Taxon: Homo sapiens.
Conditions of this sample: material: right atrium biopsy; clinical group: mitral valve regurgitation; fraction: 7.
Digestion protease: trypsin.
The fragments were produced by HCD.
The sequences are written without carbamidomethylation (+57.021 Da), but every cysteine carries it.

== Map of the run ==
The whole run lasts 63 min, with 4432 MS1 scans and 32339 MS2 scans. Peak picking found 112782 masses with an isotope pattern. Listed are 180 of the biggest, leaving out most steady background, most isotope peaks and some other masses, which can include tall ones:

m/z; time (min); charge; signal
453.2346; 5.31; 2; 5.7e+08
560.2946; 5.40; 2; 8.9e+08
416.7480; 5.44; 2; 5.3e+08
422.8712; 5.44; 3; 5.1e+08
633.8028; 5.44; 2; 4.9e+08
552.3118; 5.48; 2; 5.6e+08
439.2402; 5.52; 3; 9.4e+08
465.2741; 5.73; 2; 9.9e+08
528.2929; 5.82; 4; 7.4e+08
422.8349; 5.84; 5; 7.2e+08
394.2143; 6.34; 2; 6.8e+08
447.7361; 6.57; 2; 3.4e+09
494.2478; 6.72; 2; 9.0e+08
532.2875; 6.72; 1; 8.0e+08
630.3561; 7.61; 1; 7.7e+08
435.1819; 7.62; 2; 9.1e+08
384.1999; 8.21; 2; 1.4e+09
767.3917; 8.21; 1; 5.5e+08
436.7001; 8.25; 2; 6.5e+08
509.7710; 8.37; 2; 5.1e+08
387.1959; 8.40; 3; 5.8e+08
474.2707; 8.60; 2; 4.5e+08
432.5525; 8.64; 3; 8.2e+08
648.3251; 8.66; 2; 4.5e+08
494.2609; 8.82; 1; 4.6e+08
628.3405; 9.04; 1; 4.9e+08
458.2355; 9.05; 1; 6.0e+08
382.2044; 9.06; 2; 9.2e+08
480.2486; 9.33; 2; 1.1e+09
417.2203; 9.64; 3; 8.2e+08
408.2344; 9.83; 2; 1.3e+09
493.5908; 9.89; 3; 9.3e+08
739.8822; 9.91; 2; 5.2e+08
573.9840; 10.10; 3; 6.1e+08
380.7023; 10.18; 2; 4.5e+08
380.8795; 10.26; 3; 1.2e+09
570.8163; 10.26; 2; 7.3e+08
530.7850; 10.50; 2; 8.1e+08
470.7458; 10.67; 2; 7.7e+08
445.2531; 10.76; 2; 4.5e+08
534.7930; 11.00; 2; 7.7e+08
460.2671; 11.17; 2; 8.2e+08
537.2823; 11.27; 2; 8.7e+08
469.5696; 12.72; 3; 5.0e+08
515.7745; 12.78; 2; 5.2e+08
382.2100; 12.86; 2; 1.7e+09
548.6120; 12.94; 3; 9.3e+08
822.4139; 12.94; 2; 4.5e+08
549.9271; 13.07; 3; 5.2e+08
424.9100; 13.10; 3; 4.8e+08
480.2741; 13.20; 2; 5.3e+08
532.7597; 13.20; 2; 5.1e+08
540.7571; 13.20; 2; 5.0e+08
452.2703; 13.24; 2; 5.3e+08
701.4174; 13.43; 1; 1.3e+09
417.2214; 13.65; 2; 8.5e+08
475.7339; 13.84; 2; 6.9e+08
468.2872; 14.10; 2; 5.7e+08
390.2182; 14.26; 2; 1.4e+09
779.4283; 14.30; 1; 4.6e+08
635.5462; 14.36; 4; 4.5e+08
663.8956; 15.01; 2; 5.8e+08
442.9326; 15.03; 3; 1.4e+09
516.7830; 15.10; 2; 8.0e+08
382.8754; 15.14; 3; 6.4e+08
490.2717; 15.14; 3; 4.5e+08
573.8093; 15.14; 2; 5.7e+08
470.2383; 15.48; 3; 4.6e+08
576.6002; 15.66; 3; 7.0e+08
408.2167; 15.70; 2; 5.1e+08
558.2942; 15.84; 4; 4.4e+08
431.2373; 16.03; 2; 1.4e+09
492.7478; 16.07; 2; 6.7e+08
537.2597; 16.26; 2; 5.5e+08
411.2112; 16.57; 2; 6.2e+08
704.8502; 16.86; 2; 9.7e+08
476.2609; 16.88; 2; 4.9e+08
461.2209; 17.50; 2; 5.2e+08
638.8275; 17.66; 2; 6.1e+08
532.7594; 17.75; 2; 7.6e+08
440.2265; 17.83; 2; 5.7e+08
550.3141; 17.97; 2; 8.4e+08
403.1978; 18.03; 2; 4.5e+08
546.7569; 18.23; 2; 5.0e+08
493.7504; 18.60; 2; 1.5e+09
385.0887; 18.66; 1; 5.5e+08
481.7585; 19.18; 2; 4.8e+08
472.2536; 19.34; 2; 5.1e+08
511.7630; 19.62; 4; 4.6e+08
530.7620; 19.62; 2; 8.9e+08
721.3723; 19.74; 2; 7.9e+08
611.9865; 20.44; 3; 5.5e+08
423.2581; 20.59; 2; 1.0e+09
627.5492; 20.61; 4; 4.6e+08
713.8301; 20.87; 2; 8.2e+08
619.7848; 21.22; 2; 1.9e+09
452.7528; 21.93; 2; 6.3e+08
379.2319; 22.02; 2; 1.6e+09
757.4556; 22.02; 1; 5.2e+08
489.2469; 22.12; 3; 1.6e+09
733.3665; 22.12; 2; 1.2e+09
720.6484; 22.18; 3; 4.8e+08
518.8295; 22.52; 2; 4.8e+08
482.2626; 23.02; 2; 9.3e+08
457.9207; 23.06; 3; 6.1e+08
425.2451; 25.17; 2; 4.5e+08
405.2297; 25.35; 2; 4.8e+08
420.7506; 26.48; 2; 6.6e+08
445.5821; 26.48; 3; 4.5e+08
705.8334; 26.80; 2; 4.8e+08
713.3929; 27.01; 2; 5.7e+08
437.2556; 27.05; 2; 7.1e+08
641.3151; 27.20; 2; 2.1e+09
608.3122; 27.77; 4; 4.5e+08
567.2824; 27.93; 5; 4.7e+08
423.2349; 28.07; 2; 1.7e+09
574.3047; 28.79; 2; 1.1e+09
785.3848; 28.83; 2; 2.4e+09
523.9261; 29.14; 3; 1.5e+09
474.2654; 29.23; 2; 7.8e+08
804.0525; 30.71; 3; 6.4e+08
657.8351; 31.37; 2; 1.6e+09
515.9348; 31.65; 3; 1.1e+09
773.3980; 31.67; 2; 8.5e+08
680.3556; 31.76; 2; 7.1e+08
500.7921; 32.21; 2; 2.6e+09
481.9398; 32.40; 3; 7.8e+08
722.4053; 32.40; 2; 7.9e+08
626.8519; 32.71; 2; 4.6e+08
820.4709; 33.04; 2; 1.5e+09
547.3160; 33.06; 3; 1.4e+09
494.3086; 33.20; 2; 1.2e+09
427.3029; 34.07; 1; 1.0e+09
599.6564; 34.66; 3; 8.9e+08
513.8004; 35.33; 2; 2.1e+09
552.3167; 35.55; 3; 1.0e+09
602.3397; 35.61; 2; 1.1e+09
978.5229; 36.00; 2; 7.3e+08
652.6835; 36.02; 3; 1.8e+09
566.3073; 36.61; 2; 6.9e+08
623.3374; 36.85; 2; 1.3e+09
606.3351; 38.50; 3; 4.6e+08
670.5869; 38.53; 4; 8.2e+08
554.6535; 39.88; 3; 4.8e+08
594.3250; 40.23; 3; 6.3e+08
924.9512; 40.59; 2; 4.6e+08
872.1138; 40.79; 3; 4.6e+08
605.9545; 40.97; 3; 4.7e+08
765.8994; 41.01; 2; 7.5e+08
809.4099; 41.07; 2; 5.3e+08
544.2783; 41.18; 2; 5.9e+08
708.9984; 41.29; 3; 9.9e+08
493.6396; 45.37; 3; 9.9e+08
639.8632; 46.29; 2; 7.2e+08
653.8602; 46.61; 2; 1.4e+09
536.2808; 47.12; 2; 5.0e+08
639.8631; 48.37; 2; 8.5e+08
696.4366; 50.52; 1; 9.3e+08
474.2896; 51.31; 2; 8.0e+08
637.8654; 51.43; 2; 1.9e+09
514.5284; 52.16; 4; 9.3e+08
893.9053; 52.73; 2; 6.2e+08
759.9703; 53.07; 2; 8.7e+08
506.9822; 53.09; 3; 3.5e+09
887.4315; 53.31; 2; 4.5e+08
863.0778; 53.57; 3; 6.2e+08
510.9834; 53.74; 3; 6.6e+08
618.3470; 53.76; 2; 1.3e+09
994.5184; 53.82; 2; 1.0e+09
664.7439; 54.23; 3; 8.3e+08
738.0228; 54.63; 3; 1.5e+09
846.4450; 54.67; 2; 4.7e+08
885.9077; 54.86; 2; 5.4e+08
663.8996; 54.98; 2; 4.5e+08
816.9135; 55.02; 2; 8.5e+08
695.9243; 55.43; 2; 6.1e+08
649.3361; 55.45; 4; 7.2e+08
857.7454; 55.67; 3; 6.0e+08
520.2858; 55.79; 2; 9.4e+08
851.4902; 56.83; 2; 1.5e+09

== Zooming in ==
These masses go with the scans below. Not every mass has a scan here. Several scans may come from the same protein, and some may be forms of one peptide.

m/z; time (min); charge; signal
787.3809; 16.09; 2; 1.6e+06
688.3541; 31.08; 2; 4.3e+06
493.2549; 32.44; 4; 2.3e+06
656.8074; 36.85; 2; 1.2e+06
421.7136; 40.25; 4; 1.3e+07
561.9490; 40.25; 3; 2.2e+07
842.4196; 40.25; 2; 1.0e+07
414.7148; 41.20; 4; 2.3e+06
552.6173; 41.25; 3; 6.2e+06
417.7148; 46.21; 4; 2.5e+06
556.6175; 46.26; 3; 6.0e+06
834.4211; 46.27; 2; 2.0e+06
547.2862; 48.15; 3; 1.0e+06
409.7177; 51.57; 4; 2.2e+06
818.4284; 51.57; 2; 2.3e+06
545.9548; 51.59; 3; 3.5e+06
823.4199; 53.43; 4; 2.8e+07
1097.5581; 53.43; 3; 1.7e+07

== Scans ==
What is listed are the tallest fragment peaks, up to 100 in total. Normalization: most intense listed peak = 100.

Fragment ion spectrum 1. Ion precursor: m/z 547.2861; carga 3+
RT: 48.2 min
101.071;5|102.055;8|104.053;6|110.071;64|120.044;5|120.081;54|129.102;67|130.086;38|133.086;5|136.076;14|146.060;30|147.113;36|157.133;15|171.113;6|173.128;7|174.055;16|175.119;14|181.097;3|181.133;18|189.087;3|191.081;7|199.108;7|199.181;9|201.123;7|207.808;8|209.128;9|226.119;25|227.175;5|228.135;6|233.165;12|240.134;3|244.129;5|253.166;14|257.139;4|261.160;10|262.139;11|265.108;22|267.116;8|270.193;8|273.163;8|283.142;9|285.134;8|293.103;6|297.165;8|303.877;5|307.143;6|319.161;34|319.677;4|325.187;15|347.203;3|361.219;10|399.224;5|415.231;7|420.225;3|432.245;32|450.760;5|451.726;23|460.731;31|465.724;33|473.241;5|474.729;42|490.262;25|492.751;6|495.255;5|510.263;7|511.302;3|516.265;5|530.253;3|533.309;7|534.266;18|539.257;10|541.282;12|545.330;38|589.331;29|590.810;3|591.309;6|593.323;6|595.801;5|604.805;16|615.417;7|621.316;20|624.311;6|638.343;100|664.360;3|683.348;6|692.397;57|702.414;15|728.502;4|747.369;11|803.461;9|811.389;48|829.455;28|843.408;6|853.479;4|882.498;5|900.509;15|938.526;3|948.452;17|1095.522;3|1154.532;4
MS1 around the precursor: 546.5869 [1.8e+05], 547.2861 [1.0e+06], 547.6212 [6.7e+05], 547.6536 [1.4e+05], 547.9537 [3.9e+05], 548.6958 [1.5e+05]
Candidate peptides:
* LRYGMW(+3.99)HFLLGDK [0.90]
Source protein: NADH dehydrogenase [ubiquinone] 1 alpha subcomplex subunit 10, mitochondrial (NDUFA10, O95299)
Peaks accounted for:
104.053 immonium M
110.071 immonium H
120.081 immonium F
129.102 y1-H2O
130.086 y1-NH3
136.076 immonium Y
147.113 y1
171.113 internal LG
199.181 internal LL-CO
227.175 internal LL
233.165 internal FL-CO
244.129 y2-H2O
253.166 b2-NH3
257.139 internal HF-CO
261.160 internal FL
262.139 y2
270.193 b2
285.134 internal HF
319.161 y3
399.224 internal LLGD
415.231 y7++
432.245 y4
465.724 b7-H2O++
474.729 b7++
510.263 y8++
511.302 internal HFLL
539.257 b8-H2O++
541.282 precursor-H2O+++
545.330 y5
593.323 a5
595.801 b9-H2O++
604.805 b9++
621.316 b5
692.397 y6
747.369 b12++
811.389 b6
829.455 y7
948.452 b7
1095.522 b8

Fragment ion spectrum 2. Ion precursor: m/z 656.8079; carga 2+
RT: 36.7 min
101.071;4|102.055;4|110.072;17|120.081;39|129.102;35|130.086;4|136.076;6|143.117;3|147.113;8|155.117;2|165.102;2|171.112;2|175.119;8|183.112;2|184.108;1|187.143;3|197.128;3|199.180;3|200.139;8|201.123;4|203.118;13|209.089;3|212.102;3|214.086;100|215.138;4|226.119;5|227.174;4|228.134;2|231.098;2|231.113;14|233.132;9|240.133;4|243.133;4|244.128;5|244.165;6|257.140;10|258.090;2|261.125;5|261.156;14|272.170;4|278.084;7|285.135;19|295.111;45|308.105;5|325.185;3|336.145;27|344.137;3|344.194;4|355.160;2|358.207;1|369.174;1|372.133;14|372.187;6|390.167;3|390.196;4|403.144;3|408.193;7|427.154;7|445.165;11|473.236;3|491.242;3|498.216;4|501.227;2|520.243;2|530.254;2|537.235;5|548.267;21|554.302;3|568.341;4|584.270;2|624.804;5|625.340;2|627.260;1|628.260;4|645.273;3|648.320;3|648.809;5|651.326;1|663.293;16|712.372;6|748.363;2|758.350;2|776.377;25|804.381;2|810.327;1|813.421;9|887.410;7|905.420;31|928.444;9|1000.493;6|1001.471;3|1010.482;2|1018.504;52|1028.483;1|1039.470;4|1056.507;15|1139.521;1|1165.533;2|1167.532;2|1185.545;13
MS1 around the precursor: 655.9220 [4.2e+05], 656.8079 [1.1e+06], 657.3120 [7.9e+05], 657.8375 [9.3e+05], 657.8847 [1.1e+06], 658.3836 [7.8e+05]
Candidate peptides:
* FM(+15.99)IELDGTENK [0.99]
Source protein: Beta-enolase (ENO3, P13929)
Peaks accounted for:
102.055 immonium E
120.081 immonium F
129.102 y1-H2O
130.086 y1-NH3
147.113 y1
231.113 b2-CH4SO
244.128 y2-NH3
261.156 y2
295.111 b2
344.194 b3-CH4SO
372.187 y3-H2O
390.167 internal M(+15.99)IE
390.196 y3
403.144 internal DGTE
408.193 b3
473.236 y4-H2O
491.242 y4
530.254 y5-H2O
537.235 b4
548.267 y5
624.804 precursor-CH4SO++
663.293 y6
776.377 y7
887.410 y8-H2O
905.420 y8
1000.493 y9-H2O
1001.471 y9-NH3
1018.504 y9
1165.533 y10

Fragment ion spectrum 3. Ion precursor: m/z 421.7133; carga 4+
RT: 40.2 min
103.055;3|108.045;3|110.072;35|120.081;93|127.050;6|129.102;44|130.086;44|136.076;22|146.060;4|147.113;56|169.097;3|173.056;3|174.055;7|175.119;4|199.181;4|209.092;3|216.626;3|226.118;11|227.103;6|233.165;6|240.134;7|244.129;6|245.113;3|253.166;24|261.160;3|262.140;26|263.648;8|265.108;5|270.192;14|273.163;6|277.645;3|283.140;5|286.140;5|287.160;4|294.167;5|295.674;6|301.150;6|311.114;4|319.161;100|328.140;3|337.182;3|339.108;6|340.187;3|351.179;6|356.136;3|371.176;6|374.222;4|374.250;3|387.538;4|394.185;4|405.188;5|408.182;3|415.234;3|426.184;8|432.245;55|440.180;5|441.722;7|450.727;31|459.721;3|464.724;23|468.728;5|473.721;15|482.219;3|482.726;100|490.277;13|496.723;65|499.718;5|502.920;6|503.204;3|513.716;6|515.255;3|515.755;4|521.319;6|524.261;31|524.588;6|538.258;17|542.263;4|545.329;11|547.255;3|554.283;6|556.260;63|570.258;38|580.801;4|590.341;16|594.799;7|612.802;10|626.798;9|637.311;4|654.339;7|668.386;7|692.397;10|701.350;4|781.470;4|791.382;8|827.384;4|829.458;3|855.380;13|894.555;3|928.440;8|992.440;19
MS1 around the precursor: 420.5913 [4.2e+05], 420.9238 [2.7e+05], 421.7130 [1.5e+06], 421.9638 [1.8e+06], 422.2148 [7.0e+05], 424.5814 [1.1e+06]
Compared with scan 1, this peptide measures about 43.99 Da heavier. Shared peaks include scan 1's y1, y2, y3, y4, y5, y6, y7 and y7++. Shifted by that mass, divided by the ion's charge: scan 1's b6 to 855.380, b7 to 992.440, b7++ to 496.723, b9++ to 626.798.
Candidate peptides:
* LRYGM(+15.99)W(+31.99)HFLLGDK [0.90]
Source protein: NADH dehydrogenase [ubiquinone] 1 alpha subcomplex subunit 10, mitochondrial (NDUFA10, O95299)
Peaks accounted for:
110.072 immonium H
120.081 immonium F
129.102 y1-H2O
130.086 y1-NH3
136.076 immonium Y
147.113 y1
173.056 internal GD
216.626 y4++
233.165 internal FL-CO
244.129 y2-H2O
245.113 y2-NH3
253.166 b2-NH3
261.160 internal FL
262.140 y2
270.192 b2
286.140 internal LGD
301.150 y3-H2O
319.161 y3
328.140 internal W(+31.99)H-CO
356.136 internal W(+31.99)H
415.234 y7++
432.245 y4
490.277 b4
496.723 b7++
503.204 internal W(+31.99)HF
515.255 y8-H2O++
515.755 y8-NH3++
524.261 y8++
545.329 y5
570.258 b8++
626.798 b9++
637.311 b5
692.397 y6
791.382 b6-CH4SO
827.384 a6
829.458 y7
855.380 b6
928.440 b7-CH4SO
992.440 b7

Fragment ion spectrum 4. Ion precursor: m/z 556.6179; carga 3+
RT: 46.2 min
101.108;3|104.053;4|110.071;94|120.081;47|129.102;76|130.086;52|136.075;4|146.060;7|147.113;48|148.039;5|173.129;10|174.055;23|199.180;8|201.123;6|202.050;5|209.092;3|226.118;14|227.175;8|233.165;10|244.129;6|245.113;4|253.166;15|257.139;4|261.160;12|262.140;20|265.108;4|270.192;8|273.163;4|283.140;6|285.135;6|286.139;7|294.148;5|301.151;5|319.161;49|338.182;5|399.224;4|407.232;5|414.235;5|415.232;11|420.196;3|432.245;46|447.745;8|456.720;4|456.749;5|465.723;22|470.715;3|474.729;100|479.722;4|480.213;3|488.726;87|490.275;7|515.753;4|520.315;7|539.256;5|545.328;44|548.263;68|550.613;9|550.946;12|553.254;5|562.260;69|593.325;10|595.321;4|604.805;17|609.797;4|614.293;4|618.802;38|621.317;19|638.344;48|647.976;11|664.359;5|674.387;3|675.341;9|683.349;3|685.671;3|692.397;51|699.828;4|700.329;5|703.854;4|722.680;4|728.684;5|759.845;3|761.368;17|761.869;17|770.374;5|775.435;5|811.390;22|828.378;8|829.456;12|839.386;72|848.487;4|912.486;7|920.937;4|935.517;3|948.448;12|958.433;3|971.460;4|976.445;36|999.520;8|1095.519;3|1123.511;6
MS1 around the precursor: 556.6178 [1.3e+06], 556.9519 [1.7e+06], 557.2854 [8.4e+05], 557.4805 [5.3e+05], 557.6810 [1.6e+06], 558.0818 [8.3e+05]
Relative to scan 3, this peptide measures about 15.99 Da lighter. The peaks in common include scan 3's y1, y2, y3, y4, y5, y6, y7 and y7++. Moved by the same mass, divided by the ion's charge: scan 3's b6 to 839.386, b7 to 976.445, b7++ to 488.726, b8++ to 562.260, b9++ to 618.802.
Candidate peptides:
* LRYGM(+15.99)W(+15.99)HFLLGDK [0.90]
Source protein: NADH dehydrogenase [ubiquinone] 1 alpha subcomplex subunit 10, mitochondrial (NDUFA10, O95299)
Peaks accounted for:
101.108 immonium K
104.053 immonium M
110.071 immonium H
120.081 immonium F
129.102 y1-H2O
130.086 y1-NH3
136.075 immonium Y
147.113 y1
199.180 internal LL-CO
227.175 internal LL
233.165 internal FL-CO
244.129 y2-H2O
245.113 y2-NH3
253.166 b2-NH3
257.139 internal HF-CO
261.160 internal FL
262.140 y2
270.192 b2
285.135 internal HF
286.139 internal LGD
301.151 y3-H2O
319.161 y3
399.224 internal LLGD
414.235 y4-H2O
415.232 y7++
420.196 b6++
432.245 y4
479.722 b7-H2O++
480.213 b7-NH3++
488.726 b7++
490.275 b4
545.328 y5
550.613 precursor-H2O+++
550.946 precursor-NH3+++
553.254 b8-H2O++
562.260 b8++
609.797 b9-H2O++
618.802 b9++
674.387 y6-H2O
675.341 b10++
692.397 y6
699.828 y11++
700.329 y11++ isotope
703.854 b11++
761.368 b12++
761.869 b12++ isotope
811.390 a6
829.456 y7
839.386 b6
948.448 a7
958.433 b7-H2O
976.445 b7
1095.519 a8
1123.511 b8

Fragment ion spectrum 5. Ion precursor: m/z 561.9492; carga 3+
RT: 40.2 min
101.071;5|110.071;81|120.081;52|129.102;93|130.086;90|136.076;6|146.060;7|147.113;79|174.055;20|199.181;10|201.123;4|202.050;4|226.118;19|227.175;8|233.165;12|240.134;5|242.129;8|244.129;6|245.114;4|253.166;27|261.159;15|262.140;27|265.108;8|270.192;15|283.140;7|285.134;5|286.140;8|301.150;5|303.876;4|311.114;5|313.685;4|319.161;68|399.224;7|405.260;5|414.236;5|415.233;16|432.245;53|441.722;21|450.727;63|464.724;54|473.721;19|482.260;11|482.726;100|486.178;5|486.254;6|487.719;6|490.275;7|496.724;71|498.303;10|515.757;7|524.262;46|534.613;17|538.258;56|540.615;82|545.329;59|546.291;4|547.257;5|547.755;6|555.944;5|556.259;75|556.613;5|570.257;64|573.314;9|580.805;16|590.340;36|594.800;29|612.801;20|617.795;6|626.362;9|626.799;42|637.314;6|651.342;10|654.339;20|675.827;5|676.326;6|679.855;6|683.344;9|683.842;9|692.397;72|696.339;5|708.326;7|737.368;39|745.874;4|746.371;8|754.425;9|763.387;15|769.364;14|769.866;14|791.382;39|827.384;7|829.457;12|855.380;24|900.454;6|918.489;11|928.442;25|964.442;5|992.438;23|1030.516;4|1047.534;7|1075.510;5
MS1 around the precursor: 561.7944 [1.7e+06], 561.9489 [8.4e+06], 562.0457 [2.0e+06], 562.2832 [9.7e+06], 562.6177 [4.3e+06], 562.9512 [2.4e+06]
Same neutral mass as scan 3, at another charge and at about the same time. Recurring here: that scan's y2, y3, y4, y5, y6, y7, y7++ and y8++.
Candidate peptides:
* LRYGM(+15.99)W(+31.99)HFLLGDK [0.90]
Source protein: NADH dehydrogenase [ubiquinone] 1 alpha subcomplex subunit 10, mitochondrial (NDUFA10, O95299)
Peaks accounted for:
110.071 immonium H
120.081 immonium F
129.102 y1-H2O
130.086 y1-NH3
136.076 immonium Y
147.113 y1
199.181 internal LL-CO
227.175 internal LL
233.165 internal FL-CO
244.129 y2-H2O
245.114 y2-NH3
253.166 b2-NH3
261.159 internal FL
262.140 y2
270.192 b2
285.134 internal HF
286.140 internal LGD
301.150 y3-H2O
319.161 y3
399.224 internal LLGD
405.260 a3
414.236 y4-H2O
415.233 y7++
432.245 y4
487.719 b7-H2O++
490.275 b4
496.724 b7++
515.757 y8-NH3++
524.262 y8++
540.615 precursor-CH4SO+++
545.329 y5
555.944 precursor-H2O+++
570.257 b8++
573.314 b5-CH4SO
617.795 b9-H2O++
626.799 b9++
637.314 b5
683.344 b10++
683.842 b10++ isotope
692.397 y6
769.364 b12++
769.866 b12++ isotope
791.382 b6-CH4SO
827.384 a6
829.457 y7
855.380 b6
928.442 b7-CH4SO
964.442 a7
992.438 b7
1047.534 y8
1075.510 b8-CH4SO

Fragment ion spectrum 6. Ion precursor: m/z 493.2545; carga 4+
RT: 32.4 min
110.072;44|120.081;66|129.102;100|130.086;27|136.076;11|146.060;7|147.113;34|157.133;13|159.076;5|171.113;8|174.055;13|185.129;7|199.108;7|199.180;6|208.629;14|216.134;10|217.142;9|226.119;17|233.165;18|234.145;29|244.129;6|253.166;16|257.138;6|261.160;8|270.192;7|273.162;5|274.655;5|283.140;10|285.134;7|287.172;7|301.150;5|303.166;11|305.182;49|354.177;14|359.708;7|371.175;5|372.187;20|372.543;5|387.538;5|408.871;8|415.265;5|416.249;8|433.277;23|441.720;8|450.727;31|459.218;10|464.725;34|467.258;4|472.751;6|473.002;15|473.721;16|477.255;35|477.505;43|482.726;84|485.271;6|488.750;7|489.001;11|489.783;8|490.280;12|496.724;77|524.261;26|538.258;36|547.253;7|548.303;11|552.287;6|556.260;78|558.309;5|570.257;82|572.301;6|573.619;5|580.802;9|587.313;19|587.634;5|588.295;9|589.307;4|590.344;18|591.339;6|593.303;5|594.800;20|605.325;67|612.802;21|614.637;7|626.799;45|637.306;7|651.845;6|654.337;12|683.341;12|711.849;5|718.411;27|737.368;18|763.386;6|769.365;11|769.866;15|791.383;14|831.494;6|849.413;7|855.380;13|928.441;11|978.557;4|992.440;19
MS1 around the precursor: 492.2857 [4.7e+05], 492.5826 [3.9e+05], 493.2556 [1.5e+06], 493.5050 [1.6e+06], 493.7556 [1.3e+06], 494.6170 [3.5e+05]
Against scan 5, this peptide measures about 286.16 Da heavier. Shared peaks include that scan's b6, b7, b7++, b8++, b9++, b10++, b12++ and y1. Shifted by that mass: that scan's y2 to 548.303 (y5 here), y3 to 605.325 (y6 here), y4 to 718.411 (y7 here), y5 to 831.494 (y8 here), y6 to 978.557 (y9 here).
Candidate peptides:
* LRYGM(+15.99)W(+31.99)HFLLGDKASK [0.90]
Source protein: NADH dehydrogenase [ubiquinone] 1 alpha subcomplex subunit 10, mitochondrial (NDUFA10, O95299)
Peaks accounted for:
110.072 immonium H
120.081 immonium F
129.102 y1-H2O
130.086 y1-NH3
136.076 immonium Y
147.113 y1
159.076 internal AS
171.113 internal LG
208.629 y4-NH3++
216.134 y2-H2O
217.142 y4++
233.165 internal FL-CO
234.145 y2
244.129 internal DK
253.166 b2-NH3
257.138 internal HF-CO
261.160 internal FL
270.192 b2
274.655 y5++
285.134 internal HF
287.172 y3-H2O
301.150 internal GDK
303.166 y6++
305.182 y3
359.708 y7++
372.187 internal GDKA
372.543 y10+++
415.265 y4-H2O
416.249 y8++
433.277 y4
477.255 precursor-CH4SO++++
477.505 precursor-CH4SO++++ isotope
488.750 precursor-H2O++++
489.001 precursor-NH3++++
489.783 y9++
490.280 b4
496.724 b7++
548.303 y5
558.309 y10++
570.257 b8++
587.313 y6-H2O
588.295 y6-NH3
605.325 y6
626.799 b9++
637.306 b5
683.341 b10++
711.849 b11++
718.411 y7
769.365 b12++
769.866 b12++ isotope
791.383 b6-CH4SO
831.494 y8
855.380 b6
928.441 b7-CH4SO
978.557 y9
992.440 b7

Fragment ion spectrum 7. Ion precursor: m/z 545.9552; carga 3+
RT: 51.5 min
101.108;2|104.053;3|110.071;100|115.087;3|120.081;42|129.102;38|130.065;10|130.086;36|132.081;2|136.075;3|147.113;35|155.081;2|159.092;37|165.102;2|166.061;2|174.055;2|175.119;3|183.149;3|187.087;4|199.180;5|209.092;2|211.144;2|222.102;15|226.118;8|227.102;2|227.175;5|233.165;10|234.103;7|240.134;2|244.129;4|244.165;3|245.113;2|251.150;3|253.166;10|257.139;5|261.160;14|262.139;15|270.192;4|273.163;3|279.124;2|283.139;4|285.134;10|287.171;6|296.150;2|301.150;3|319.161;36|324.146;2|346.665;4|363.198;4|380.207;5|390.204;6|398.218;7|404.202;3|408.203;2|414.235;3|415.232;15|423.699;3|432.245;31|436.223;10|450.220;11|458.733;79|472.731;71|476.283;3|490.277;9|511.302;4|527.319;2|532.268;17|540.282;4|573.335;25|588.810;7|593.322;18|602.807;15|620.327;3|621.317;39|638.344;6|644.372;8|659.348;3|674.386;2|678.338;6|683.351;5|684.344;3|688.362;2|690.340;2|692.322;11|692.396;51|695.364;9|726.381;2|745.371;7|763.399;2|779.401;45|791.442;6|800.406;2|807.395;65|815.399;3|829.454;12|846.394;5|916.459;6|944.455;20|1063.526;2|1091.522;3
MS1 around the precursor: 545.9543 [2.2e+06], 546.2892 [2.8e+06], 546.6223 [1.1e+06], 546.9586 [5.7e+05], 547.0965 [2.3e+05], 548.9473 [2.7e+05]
Relative to scan 1, this peptide measures about 3.99 Da lighter. Shared peaks include that scan's b5, y1, y2, y3, y4, y6, y7 and y7++. Moved by the same mass, divided by the ion's charge: scan 1's b6 to 807.395, b7 to 944.455, b7++ to 472.731, b8 to 1091.522, b9++ to 602.807.
Candidate peptides:
* LRYGMWHFLLGDK [0.99]
Source protein: NADH dehydrogenase [ubiquinone] 1 alpha subcomplex subunit 10, mitochondrial (NDUFA10, O95299)
Peaks accounted for:
101.108 immonium K
104.053 immonium M
110.071 immonium H
120.081 immonium F
129.102 y1-H2O
130.086 y1-NH3
136.075 immonium Y
147.113 y1
159.092 immonium W
199.180 internal LL-CO
227.175 internal LL
233.165 internal FL-CO
244.129 y2-H2O
245.113 y2-NH3
253.166 b2-NH3
257.139 internal HF-CO
261.160 internal FL
262.139 y2
270.192 b2
285.134 internal HF
296.150 internal WH-CO
301.150 y3-H2O
319.161 y3
324.146 internal WH
398.218 internal HFL
404.202 b6++
414.235 y4-H2O
415.232 y7++
432.245 y4
472.731 b7++
490.277 b4
511.302 internal HFLL
527.319 y5-H2O
540.282 precursor-NH3+++
593.322 a5
602.807 b9++
621.317 b5
659.348 b10++
674.386 y6-H2O
692.396 y6
745.371 b12++
779.401 a6
807.395 b6
829.454 y7
916.459 a7
944.455 b7
1063.526 a8
1091.522 b8

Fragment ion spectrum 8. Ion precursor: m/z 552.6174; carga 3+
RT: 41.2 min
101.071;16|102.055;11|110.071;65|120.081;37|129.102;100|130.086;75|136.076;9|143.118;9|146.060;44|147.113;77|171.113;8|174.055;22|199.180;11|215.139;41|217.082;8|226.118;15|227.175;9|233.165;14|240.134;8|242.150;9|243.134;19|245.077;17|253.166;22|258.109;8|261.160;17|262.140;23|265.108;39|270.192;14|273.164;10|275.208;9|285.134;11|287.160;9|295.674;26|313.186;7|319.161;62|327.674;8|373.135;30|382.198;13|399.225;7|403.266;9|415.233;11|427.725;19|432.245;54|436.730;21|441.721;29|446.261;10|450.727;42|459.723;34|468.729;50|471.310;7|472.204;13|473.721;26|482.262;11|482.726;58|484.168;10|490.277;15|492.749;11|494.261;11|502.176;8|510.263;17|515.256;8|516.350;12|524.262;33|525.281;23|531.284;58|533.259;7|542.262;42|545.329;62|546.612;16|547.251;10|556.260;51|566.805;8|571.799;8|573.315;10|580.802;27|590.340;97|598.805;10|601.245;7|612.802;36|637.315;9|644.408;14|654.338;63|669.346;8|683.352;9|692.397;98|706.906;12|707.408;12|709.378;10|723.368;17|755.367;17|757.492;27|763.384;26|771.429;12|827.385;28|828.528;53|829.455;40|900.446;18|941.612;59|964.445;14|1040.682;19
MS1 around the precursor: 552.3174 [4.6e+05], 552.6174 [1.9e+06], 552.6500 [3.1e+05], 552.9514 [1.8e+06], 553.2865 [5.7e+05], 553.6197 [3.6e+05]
Compared with scan 4, this peptide measures about 12.00 Da lighter. Recurring here: that scan's y1, y2, y3, y4, y5, y6, y7 and y7++. Shifted by that mass, divided by the ion's charge: that scan's b6 to 827.385, b7 to 964.445, b7++ to 482.726, b8++ to 556.260, b9++ to 612.802.
Candidate peptides:
* LRYGM(+15.99)W(+3.99)HFLLGDK [0.90]
Source protein: NADH dehydrogenase [ubiquinone] 1 alpha subcomplex subunit 10, mitochondrial (NDUFA10, O95299)
Peaks accounted for:
110.071 immonium H
120.081 immonium F
129.102 y1-H2O
130.086 y1-NH3
136.076 immonium Y
147.113 y1
253.166 b2-NH3
262.140 y2
270.192 b2
319.161 y3
399.225 internal LLGD
415.233 y7++
432.245 y4
473.721 b7-H2O++
482.726 b7++
490.277 b4
531.284 precursor-CH4SO+++
545.329 y5
546.612 precursor-H2O+++
547.251 b8-H2O++
556.260 b8++
573.315 b5-CH4SO
612.802 b9++
637.315 b5
669.346 b10++
692.397 y6
755.367 b12++
763.384 b6-CH4SO
827.385 b6
829.455 y7
900.446 b7-CH4SO
964.445 b7

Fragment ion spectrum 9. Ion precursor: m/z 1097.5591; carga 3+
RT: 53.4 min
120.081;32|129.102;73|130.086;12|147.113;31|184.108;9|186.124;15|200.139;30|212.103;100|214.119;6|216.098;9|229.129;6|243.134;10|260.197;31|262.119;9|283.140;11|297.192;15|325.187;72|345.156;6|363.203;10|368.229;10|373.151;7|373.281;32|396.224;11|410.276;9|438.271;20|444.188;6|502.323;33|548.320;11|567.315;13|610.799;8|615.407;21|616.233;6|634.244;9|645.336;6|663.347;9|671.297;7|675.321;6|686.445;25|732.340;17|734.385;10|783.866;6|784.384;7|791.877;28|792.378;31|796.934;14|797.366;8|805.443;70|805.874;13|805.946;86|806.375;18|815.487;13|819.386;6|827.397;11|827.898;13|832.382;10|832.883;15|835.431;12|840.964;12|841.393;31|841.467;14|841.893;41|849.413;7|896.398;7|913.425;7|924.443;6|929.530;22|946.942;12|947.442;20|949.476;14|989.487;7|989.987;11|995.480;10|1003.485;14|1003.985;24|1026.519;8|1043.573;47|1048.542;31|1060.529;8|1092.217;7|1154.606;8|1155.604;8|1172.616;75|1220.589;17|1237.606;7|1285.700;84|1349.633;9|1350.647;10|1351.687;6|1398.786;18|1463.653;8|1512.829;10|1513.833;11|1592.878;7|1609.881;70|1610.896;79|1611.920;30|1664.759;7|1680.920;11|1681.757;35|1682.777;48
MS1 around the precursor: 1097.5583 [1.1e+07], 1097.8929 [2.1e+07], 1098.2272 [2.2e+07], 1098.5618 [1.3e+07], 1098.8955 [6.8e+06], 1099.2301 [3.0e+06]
Candidate peptides:
* AKYGKDATNVGDEGGFAPNILENNEALELLK [0.99]
Source protein: Beta-enolase (ENO3, P13929)
Peaks accounted for:
120.081 immonium F
129.102 y1-H2O
130.086 y1-NH3
147.113 y1
184.108 internal PN-CO
186.124 internal GK
200.139 b2
212.103 internal PN
214.119 internal NV
216.098 internal TN
243.134 internal LE
260.197 y2
262.119 internal GGF
283.140 internal APN
325.187 internal PNI
363.203 b3
373.281 y3
396.224 internal APNI
438.271 internal PNIL
502.323 y4
548.320 b5
567.315 internal PNILE
610.799 b12++
615.407 y5
645.336 b6-H2O
663.347 b6
675.321 b13++
686.445 y6
732.340 b15++
734.385 b7
796.934 y14-NH3++
797.366 b16-NH3++
805.443 y14++
805.874 b16++
805.946 y14++ isotope
806.375 b16++ isotope
815.487 y7
832.382 b17-H2O++
832.883 b17-NH3++
835.431 b8
840.964 y15++
841.393 b17++
841.467 y15++ isotope
841.893 b17++ isotope
929.530 y8
946.942 b19++
947.442 b19++ isotope
949.476 b9
1003.485 b20++
1003.985 b20++ isotope
1043.573 y9
1048.542 b10
1154.606 y10-H2O
1155.604 y10-H2O isotope
1172.616 y10
1220.589 b12
1285.700 y11
1349.633 b13
1350.647 b13 isotope
1398.786 y12
1512.829 y13
1513.833 y13 isotope
1609.881 y14
1610.896 y14 isotope
1664.759 b17-NH3
1680.920 y15

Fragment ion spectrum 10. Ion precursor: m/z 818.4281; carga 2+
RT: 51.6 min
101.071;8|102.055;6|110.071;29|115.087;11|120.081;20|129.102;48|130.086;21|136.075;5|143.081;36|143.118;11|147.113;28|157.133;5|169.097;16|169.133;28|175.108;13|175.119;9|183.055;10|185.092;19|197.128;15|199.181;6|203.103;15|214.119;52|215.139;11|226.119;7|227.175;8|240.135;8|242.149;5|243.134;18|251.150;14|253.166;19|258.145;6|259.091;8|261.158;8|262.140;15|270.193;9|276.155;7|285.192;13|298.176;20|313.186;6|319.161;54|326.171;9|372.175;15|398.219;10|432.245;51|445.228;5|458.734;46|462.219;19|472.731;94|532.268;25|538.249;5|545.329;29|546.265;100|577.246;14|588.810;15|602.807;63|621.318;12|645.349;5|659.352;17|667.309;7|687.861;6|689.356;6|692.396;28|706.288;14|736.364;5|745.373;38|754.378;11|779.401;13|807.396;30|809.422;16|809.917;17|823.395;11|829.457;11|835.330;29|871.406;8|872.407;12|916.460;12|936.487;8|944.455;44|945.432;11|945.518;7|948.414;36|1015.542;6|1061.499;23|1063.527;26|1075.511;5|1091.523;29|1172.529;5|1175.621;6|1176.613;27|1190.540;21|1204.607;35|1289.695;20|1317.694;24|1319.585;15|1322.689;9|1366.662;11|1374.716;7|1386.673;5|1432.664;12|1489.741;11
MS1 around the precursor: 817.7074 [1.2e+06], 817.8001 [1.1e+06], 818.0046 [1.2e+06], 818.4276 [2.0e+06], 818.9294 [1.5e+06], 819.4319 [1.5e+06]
The same neutral mass as scan 7, in a different charge state and at about the same time. Recurring here: scan 7's b10++, b12++, y1, y2, y3, y4, y6 and y7.
Candidate peptides:
* LRYGMWHFLLGDK [0.99]
Source protein: NADH dehydrogenase [ubiquinone] 1 alpha subcomplex subunit 10, mitochondrial (NDUFA10, O95299)
Peaks accounted for:
110.071 immonium H
120.081 immonium F
129.102 y1-H2O
130.086 y1-NH3
136.075 immonium Y
147.113 y1
199.181 internal LL-CO
227.175 internal LL
253.166 b2-NH3
261.158 internal FL
262.140 y2
270.193 b2
319.161 y3
398.219 internal HFL
432.245 y4
472.731 b7++
545.329 y5
546.265 b8++
602.807 b9++
621.318 b5
659.352 b10++
687.861 b11++
692.396 y6
736.364 b12-H2O++
745.373 b12++
779.401 a6
807.396 b6
809.422 precursor-H2O++
809.917 precursor-NH3++
829.457 y7
916.460 a7
944.455 b7
1015.542 y8
1063.527 a8
1091.523 b8
1176.613 a9
1204.607 b9
1289.695 a10
1317.694 b10
1366.662 y11
1374.716 b11
1489.741 b12

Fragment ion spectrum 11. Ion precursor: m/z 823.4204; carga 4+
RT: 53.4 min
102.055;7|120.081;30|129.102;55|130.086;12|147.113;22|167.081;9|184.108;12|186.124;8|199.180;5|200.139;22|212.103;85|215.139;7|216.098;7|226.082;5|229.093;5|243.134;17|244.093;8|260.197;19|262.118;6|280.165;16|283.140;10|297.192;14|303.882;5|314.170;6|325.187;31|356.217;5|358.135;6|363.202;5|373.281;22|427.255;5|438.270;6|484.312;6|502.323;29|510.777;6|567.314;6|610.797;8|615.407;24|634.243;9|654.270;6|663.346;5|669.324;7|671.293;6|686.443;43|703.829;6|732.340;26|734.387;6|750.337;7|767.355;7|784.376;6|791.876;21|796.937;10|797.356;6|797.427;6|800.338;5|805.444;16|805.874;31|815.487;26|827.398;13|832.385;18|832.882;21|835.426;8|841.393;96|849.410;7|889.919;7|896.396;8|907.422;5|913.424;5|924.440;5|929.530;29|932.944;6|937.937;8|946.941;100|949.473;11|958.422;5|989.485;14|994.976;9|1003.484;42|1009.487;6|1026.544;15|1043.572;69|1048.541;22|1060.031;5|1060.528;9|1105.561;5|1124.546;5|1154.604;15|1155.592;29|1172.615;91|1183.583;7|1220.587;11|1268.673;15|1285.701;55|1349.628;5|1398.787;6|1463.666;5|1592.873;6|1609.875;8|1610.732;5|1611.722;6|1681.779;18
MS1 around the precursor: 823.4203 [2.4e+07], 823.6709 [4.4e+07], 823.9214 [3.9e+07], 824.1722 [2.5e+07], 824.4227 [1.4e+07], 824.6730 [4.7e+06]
The same neutral mass as scan 9, in a different charge state and at about the same time. The peaks in common include that scan's y7, y8, y9, y10, y11, y12, y14 and y14++.
Candidate peptides:
* AKYGKDATNVGDEGGFAPNILENNEALELLK [0.99]
Source protein: Beta-enolase (ENO3, P13929)
Peaks accounted for:
102.055 immonium E
120.081 immonium F
129.102 y1-H2O
130.086 y1-NH3
147.113 y1
184.108 internal PN-CO
186.124 internal GK
200.139 b2
212.103 internal PN
215.139 internal LE-CO
216.098 internal TN
226.082 internal EN-H2O
229.093 internal NN
243.134 internal LE
244.093 internal EN
260.197 y2
262.118 internal GGF
283.140 internal APN
314.170 internal EAL
325.187 internal PNI
356.217 internal ILE
358.135 internal ENN
363.202 b3
373.281 y3
427.255 internal ALEL
438.270 internal PNIL
484.312 y4-H2O
502.323 y4
567.314 internal PNILE
610.797 b12++
615.407 y5
663.346 b6
669.324 b20+++
686.443 y6
703.829 b14++
732.340 b15++
734.387 b7
797.356 b16-NH3++
805.444 y14++
805.874 b16++
815.487 y7
832.385 b17-H2O++
832.882 b17-NH3++
835.426 b8
841.393 b17++
889.919 b18++
929.530 y8
937.937 b19-H2O++
946.941 b19++
949.473 b9
994.976 b20-NH3++
1003.484 b20++
1026.544 y9-NH3
1043.572 y9
1048.541 b10
1060.031 b21++
1060.528 b21++ isotope
1105.561 b11
1124.546 b22++
1154.604 y10-H2O
1155.592 y10-NH3
1172.615 y10
1220.587 b12
1268.673 y11-NH3
1285.701 y11
1349.628 b13
1398.787 y12
1463.666 b15
1609.875 y14
1610.732 b16
1611.722 b16 isotope
1681.779 b17

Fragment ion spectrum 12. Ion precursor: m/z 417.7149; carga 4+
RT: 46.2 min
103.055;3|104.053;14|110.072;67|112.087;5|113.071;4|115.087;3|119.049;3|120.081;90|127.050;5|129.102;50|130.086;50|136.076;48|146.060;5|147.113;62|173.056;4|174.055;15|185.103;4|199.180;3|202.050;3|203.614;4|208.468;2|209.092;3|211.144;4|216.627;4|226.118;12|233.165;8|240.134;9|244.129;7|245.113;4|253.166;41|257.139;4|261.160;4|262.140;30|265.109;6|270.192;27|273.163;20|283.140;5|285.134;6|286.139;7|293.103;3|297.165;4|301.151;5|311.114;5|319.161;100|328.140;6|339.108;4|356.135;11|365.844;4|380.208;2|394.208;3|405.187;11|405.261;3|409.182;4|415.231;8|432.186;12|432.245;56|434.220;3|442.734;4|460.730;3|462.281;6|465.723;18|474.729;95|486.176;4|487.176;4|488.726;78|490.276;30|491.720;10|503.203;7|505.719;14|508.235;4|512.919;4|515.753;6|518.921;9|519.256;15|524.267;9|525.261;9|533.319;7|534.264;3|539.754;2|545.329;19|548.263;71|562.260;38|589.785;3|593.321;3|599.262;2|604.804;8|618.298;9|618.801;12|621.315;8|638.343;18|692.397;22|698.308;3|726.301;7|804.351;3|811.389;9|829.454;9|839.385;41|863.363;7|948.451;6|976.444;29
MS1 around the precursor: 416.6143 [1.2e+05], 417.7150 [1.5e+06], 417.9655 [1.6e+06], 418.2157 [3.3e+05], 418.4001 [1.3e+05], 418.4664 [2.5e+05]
Against scan 3, this peptide measures about 15.99 Da lighter. Shared peaks include scan 3's y3, y4, y4++, y5, y6, y7, y7++ and y8++. Moved by the same mass, divided by the ion's charge: that scan's b5 to 621.315, b6 to 839.385, b7 to 976.444, b7++ to 488.726, b8++ to 562.260.
Candidate peptides:
* LRYGMW(+31.99)HFLLGDK [0.90]
Source protein: NADH dehydrogenase [ubiquinone] 1 alpha subcomplex subunit 10, mitochondrial (NDUFA10, O95299)
Peaks accounted for:
104.053 immonium M
110.072 immonium H
112.087 immonium R-NH3
120.081 immonium F
129.102 y1-H2O
130.086 y1-NH3
136.076 immonium Y
147.113 y1
173.056 internal GD
216.627 y4++
233.165 internal FL-CO
244.129 y2-H2O
245.113 y2-NH3
253.166 b2-NH3
257.139 internal HF-CO
261.160 internal FL
262.140 y2
270.192 b2
285.134 internal HF
286.139 internal LGD
301.151 y3-H2O
319.161 y3
328.140 internal W(+31.99)H-CO
356.135 internal W(+31.99)H
405.261 a3
415.231 y7++
432.245 y4
462.281 a4
487.176 internal MW(+31.99)H
488.726 b7++
490.276 b4
503.203 internal W(+31.99)HF
508.235 internal RYGM
515.753 y8-NH3++
518.921 y12+++
519.256 y12+++ isotope
524.267 y8++
545.329 y5
562.260 b8++
589.785 y9++
593.321 a5
618.298 y10++
618.801 b9++
621.315 b5
692.397 y6
811.389 a6
829.454 y7
839.385 b6
948.451 a7
976.444 b7

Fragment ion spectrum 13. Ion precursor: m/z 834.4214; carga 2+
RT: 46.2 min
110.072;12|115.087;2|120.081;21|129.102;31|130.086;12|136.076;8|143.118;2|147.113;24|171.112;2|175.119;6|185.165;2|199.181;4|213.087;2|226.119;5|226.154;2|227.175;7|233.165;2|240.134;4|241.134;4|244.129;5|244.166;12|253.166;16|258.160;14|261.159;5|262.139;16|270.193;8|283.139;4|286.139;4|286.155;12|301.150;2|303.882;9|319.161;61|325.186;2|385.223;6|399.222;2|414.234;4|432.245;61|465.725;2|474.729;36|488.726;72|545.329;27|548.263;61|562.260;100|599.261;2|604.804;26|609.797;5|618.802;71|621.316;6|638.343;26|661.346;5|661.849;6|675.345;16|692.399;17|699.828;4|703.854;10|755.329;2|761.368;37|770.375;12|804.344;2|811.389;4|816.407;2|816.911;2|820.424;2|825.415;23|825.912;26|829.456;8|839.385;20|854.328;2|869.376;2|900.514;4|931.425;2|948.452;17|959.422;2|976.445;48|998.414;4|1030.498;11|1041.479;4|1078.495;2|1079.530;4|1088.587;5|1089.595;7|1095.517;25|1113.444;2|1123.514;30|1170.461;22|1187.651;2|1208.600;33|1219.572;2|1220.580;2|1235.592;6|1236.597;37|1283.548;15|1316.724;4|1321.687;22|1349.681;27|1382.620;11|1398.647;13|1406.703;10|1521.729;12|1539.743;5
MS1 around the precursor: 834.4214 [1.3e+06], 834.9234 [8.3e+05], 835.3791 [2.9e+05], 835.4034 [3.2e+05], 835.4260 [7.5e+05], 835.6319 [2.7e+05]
The same neutral mass as scan 12, in a different charge state and at about the same time. Recurring here: that scan's b9++, y1, y2, y3, y4, y5, y6 and y7.
Candidate peptides:
* LRYGMW(+31.99)HFLLGDK [0.90]
Source protein: NADH dehydrogenase [ubiquinone] 1 alpha subcomplex subunit 10, mitochondrial (NDUFA10, O95299)
Peaks accounted for:
110.072 immonium H
120.081 immonium F
129.102 y1-H2O
130.086 y1-NH3
136.076 immonium Y
143.118 internal LG-CO
147.113 y1
171.112 internal LG
199.181 internal LL-CO
227.175 internal LL
233.165 internal FL-CO
244.129 y2-H2O
253.166 b2-NH3
261.159 internal FL
262.139 y2
270.193 b2
286.139 internal LGD
301.150 y3-H2O
319.161 y3
399.222 internal LLGD
414.234 y4-H2O
432.245 y4
488.726 b7++
545.329 y5
562.260 b8++
609.797 b9-H2O++
618.802 b9++
621.316 b5
675.345 b10++
692.399 y6
699.828 y11++
703.854 b11++
761.368 b12++
811.389 a6
825.415 precursor-H2O++
825.912 precursor-NH3++
829.456 y7
839.385 b6
948.452 a7
959.422 b7-NH3
976.445 b7
1030.498 y8-NH3
1095.517 a8
1123.514 b8
1208.600 a9
1219.572 b9-NH3
1220.580 b9-NH3 isotope
1235.592 y10
1236.597 b9
1321.687 a10
1349.681 b10
1398.647 y11
1406.703 b11
1521.729 b12

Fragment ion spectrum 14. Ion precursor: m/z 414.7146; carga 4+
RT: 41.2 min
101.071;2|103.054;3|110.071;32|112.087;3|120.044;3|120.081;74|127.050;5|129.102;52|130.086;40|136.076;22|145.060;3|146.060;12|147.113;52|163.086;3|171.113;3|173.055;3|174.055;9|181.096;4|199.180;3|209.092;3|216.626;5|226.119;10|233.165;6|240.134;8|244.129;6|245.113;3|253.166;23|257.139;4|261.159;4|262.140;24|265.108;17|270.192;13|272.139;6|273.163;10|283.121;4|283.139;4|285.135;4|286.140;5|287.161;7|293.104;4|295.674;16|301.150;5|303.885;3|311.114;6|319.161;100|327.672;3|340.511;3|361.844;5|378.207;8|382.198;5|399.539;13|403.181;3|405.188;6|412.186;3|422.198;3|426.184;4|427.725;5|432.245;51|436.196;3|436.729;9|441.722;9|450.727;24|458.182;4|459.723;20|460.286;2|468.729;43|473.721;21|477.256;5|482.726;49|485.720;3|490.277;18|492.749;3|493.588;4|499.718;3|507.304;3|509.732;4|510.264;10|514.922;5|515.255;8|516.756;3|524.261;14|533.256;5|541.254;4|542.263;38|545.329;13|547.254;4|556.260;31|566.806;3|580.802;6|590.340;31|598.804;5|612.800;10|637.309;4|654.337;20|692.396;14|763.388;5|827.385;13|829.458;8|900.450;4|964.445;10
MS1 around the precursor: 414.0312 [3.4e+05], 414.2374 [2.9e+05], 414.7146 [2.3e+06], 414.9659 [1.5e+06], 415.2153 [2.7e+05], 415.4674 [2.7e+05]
The same neutral mass as scan 8, at another charge and at about the same time. The peaks in common include that scan's b9++, y1, y2, y3, y4, y5, y6 and y7.
Candidate peptides:
* LRYGM(+15.99)W(+3.99)HFLLGDK [0.90]
Source protein: NADH dehydrogenase [ubiquinone] 1 alpha subcomplex subunit 10, mitochondrial (NDUFA10, O95299)
Peaks accounted for:
110.071 immonium H
112.087 immonium R-NH3
120.081 immonium F
129.102 y1-H2O
130.086 y1-NH3
136.076 immonium Y
145.060 internal GD-CO
147.113 y1
171.113 internal LG
173.055 internal GD
216.626 y4++
233.165 internal FL-CO
244.129 y2-H2O
245.113 y2-NH3
253.166 b2-NH3
257.139 internal HF-CO
261.159 internal FL
262.140 y2
270.192 b2
285.135 internal HF
286.140 internal LGD
301.150 y3-H2O
319.161 y3
340.511 y8+++
405.188 b6-H2O++
432.245 y4
473.721 b7-H2O++
482.726 b7++
490.277 b4
510.264 y8++
514.922 y12+++
515.255 y12+++ isotope
545.329 y5
547.254 b8-H2O++
556.260 b8++
612.800 b9++
637.309 b5
692.396 y6
763.388 b6-CH4SO
827.385 b6
829.458 y7
900.450 b7-CH4SO
964.445 b7

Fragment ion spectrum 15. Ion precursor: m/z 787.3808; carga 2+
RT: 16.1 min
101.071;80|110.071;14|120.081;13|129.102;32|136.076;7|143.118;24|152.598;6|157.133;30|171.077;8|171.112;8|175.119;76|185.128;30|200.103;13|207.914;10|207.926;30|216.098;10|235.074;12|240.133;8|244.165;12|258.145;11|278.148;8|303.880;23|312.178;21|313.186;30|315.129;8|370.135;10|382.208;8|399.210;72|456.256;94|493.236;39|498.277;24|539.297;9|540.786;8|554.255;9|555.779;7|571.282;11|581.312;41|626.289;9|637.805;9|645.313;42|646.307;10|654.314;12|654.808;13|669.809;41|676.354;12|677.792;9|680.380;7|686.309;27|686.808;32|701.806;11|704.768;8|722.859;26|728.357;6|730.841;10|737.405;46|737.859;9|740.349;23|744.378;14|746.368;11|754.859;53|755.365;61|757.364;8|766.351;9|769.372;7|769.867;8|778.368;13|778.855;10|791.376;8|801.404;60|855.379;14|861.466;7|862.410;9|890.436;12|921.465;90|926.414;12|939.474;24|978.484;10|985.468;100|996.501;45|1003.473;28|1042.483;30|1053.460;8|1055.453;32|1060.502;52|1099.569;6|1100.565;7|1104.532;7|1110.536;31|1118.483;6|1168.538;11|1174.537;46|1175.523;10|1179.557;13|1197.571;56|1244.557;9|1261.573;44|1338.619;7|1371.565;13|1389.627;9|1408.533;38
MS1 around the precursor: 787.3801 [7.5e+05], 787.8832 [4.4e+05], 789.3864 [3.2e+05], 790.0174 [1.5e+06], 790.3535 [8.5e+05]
Candidate peptides:
* LAQSNGW(+15.99)GVM(+15.99)VSHR [0.75]
Source protein: Beta-enolase (ENO3, P13929), if the peptide is right
Peaks accounted for:
101.071 immonium Q
110.071 immonium H
157.133 a2
175.119 y1
185.128 b2
312.178 y2
313.186 b3
382.208 b4-H2O
399.210 y3
493.236 y8-H2O++
498.277 y4
554.255 b6-NH3
571.282 b6
581.312 y5-CH4SO
645.313 y5
680.380 y6-CH4SO
686.309 y12-H2O++
686.808 y12-NH3++
730.841 y13++
737.405 y7-CH4SO
744.378 y6
778.368 precursor-H2O++
778.855 precursor-NH3++
801.404 y7
939.474 y8-CH4SO
985.468 y8-H2O
996.501 y9-CH4SO
1003.473 y8
1042.483 y9-H2O
1060.502 y9
1110.536 y10-CH4SO
1174.537 y10
1197.571 y11-CH4SO
1244.557 b12-H2O
1261.573 y11
1389.627 y12

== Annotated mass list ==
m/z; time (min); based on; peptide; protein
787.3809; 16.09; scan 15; LAQSNGW(+15.99)GVM(+15.99)VSHR (uncertain); ENO3, if the peptide is right
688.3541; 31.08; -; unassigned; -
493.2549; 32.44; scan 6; LRYGM(+15.99)W(+31.99)HFLLGDKASK; NDUFA10
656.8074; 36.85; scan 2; FM(+15.99)IELDGTENK; ENO3
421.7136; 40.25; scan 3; LRYGM(+15.99)W(+31.99)HFLLGDK; NDUFA10
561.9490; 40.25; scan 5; LRYGM(+15.99)W(+31.99)HFLLGDK; NDUFA10
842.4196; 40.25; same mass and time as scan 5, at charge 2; LRYGM(+15.99)W(+31.99)HFLLGDK; NDUFA10
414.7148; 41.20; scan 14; LRYGM(+15.99)W(+3.99)HFLLGDK; NDUFA10
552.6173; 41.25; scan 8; LRYGM(+15.99)W(+3.99)HFLLGDK; NDUFA10
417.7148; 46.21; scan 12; LRYGMW(+31.99)HFLLGDK; NDUFA10
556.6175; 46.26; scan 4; LRYGM(+15.99)W(+15.99)HFLLGDK; NDUFA10
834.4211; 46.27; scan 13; LRYGMW(+31.99)HFLLGDK; NDUFA10
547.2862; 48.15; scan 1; LRYGMW(+3.99)HFLLGDK; NDUFA10
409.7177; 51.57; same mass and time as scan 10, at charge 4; LRYGMWHFLLGDK; NDUFA10
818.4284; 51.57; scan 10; LRYGMWHFLLGDK; NDUFA10
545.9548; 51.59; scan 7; LRYGMWHFLLGDK; NDUFA10
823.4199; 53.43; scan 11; AKYGKDATNVGDEGGFAPNILENNEALELLK; ENO3
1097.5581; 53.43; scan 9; AKYGKDATNVGDEGGFAPNILENNEALELLK; ENO3

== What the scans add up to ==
- Scans 1, 3, 4, 5, 6, 7, 8, 10, 12, 13 and 14: 2 peptides of NADH dehydrogenase [ubiquinone] 1 alpha subcomplex subunit 10, mitochondrial (NDUFA10, O95299). These scans cover residues 36-51 of its 355 residues.
- Scans 2, 9 and 11: 2 peptides of Beta-enolase (ENO3, P13929). These scans cover residues 93-103 and 198-228 of its 434 residues. Scan 15 may belong here too.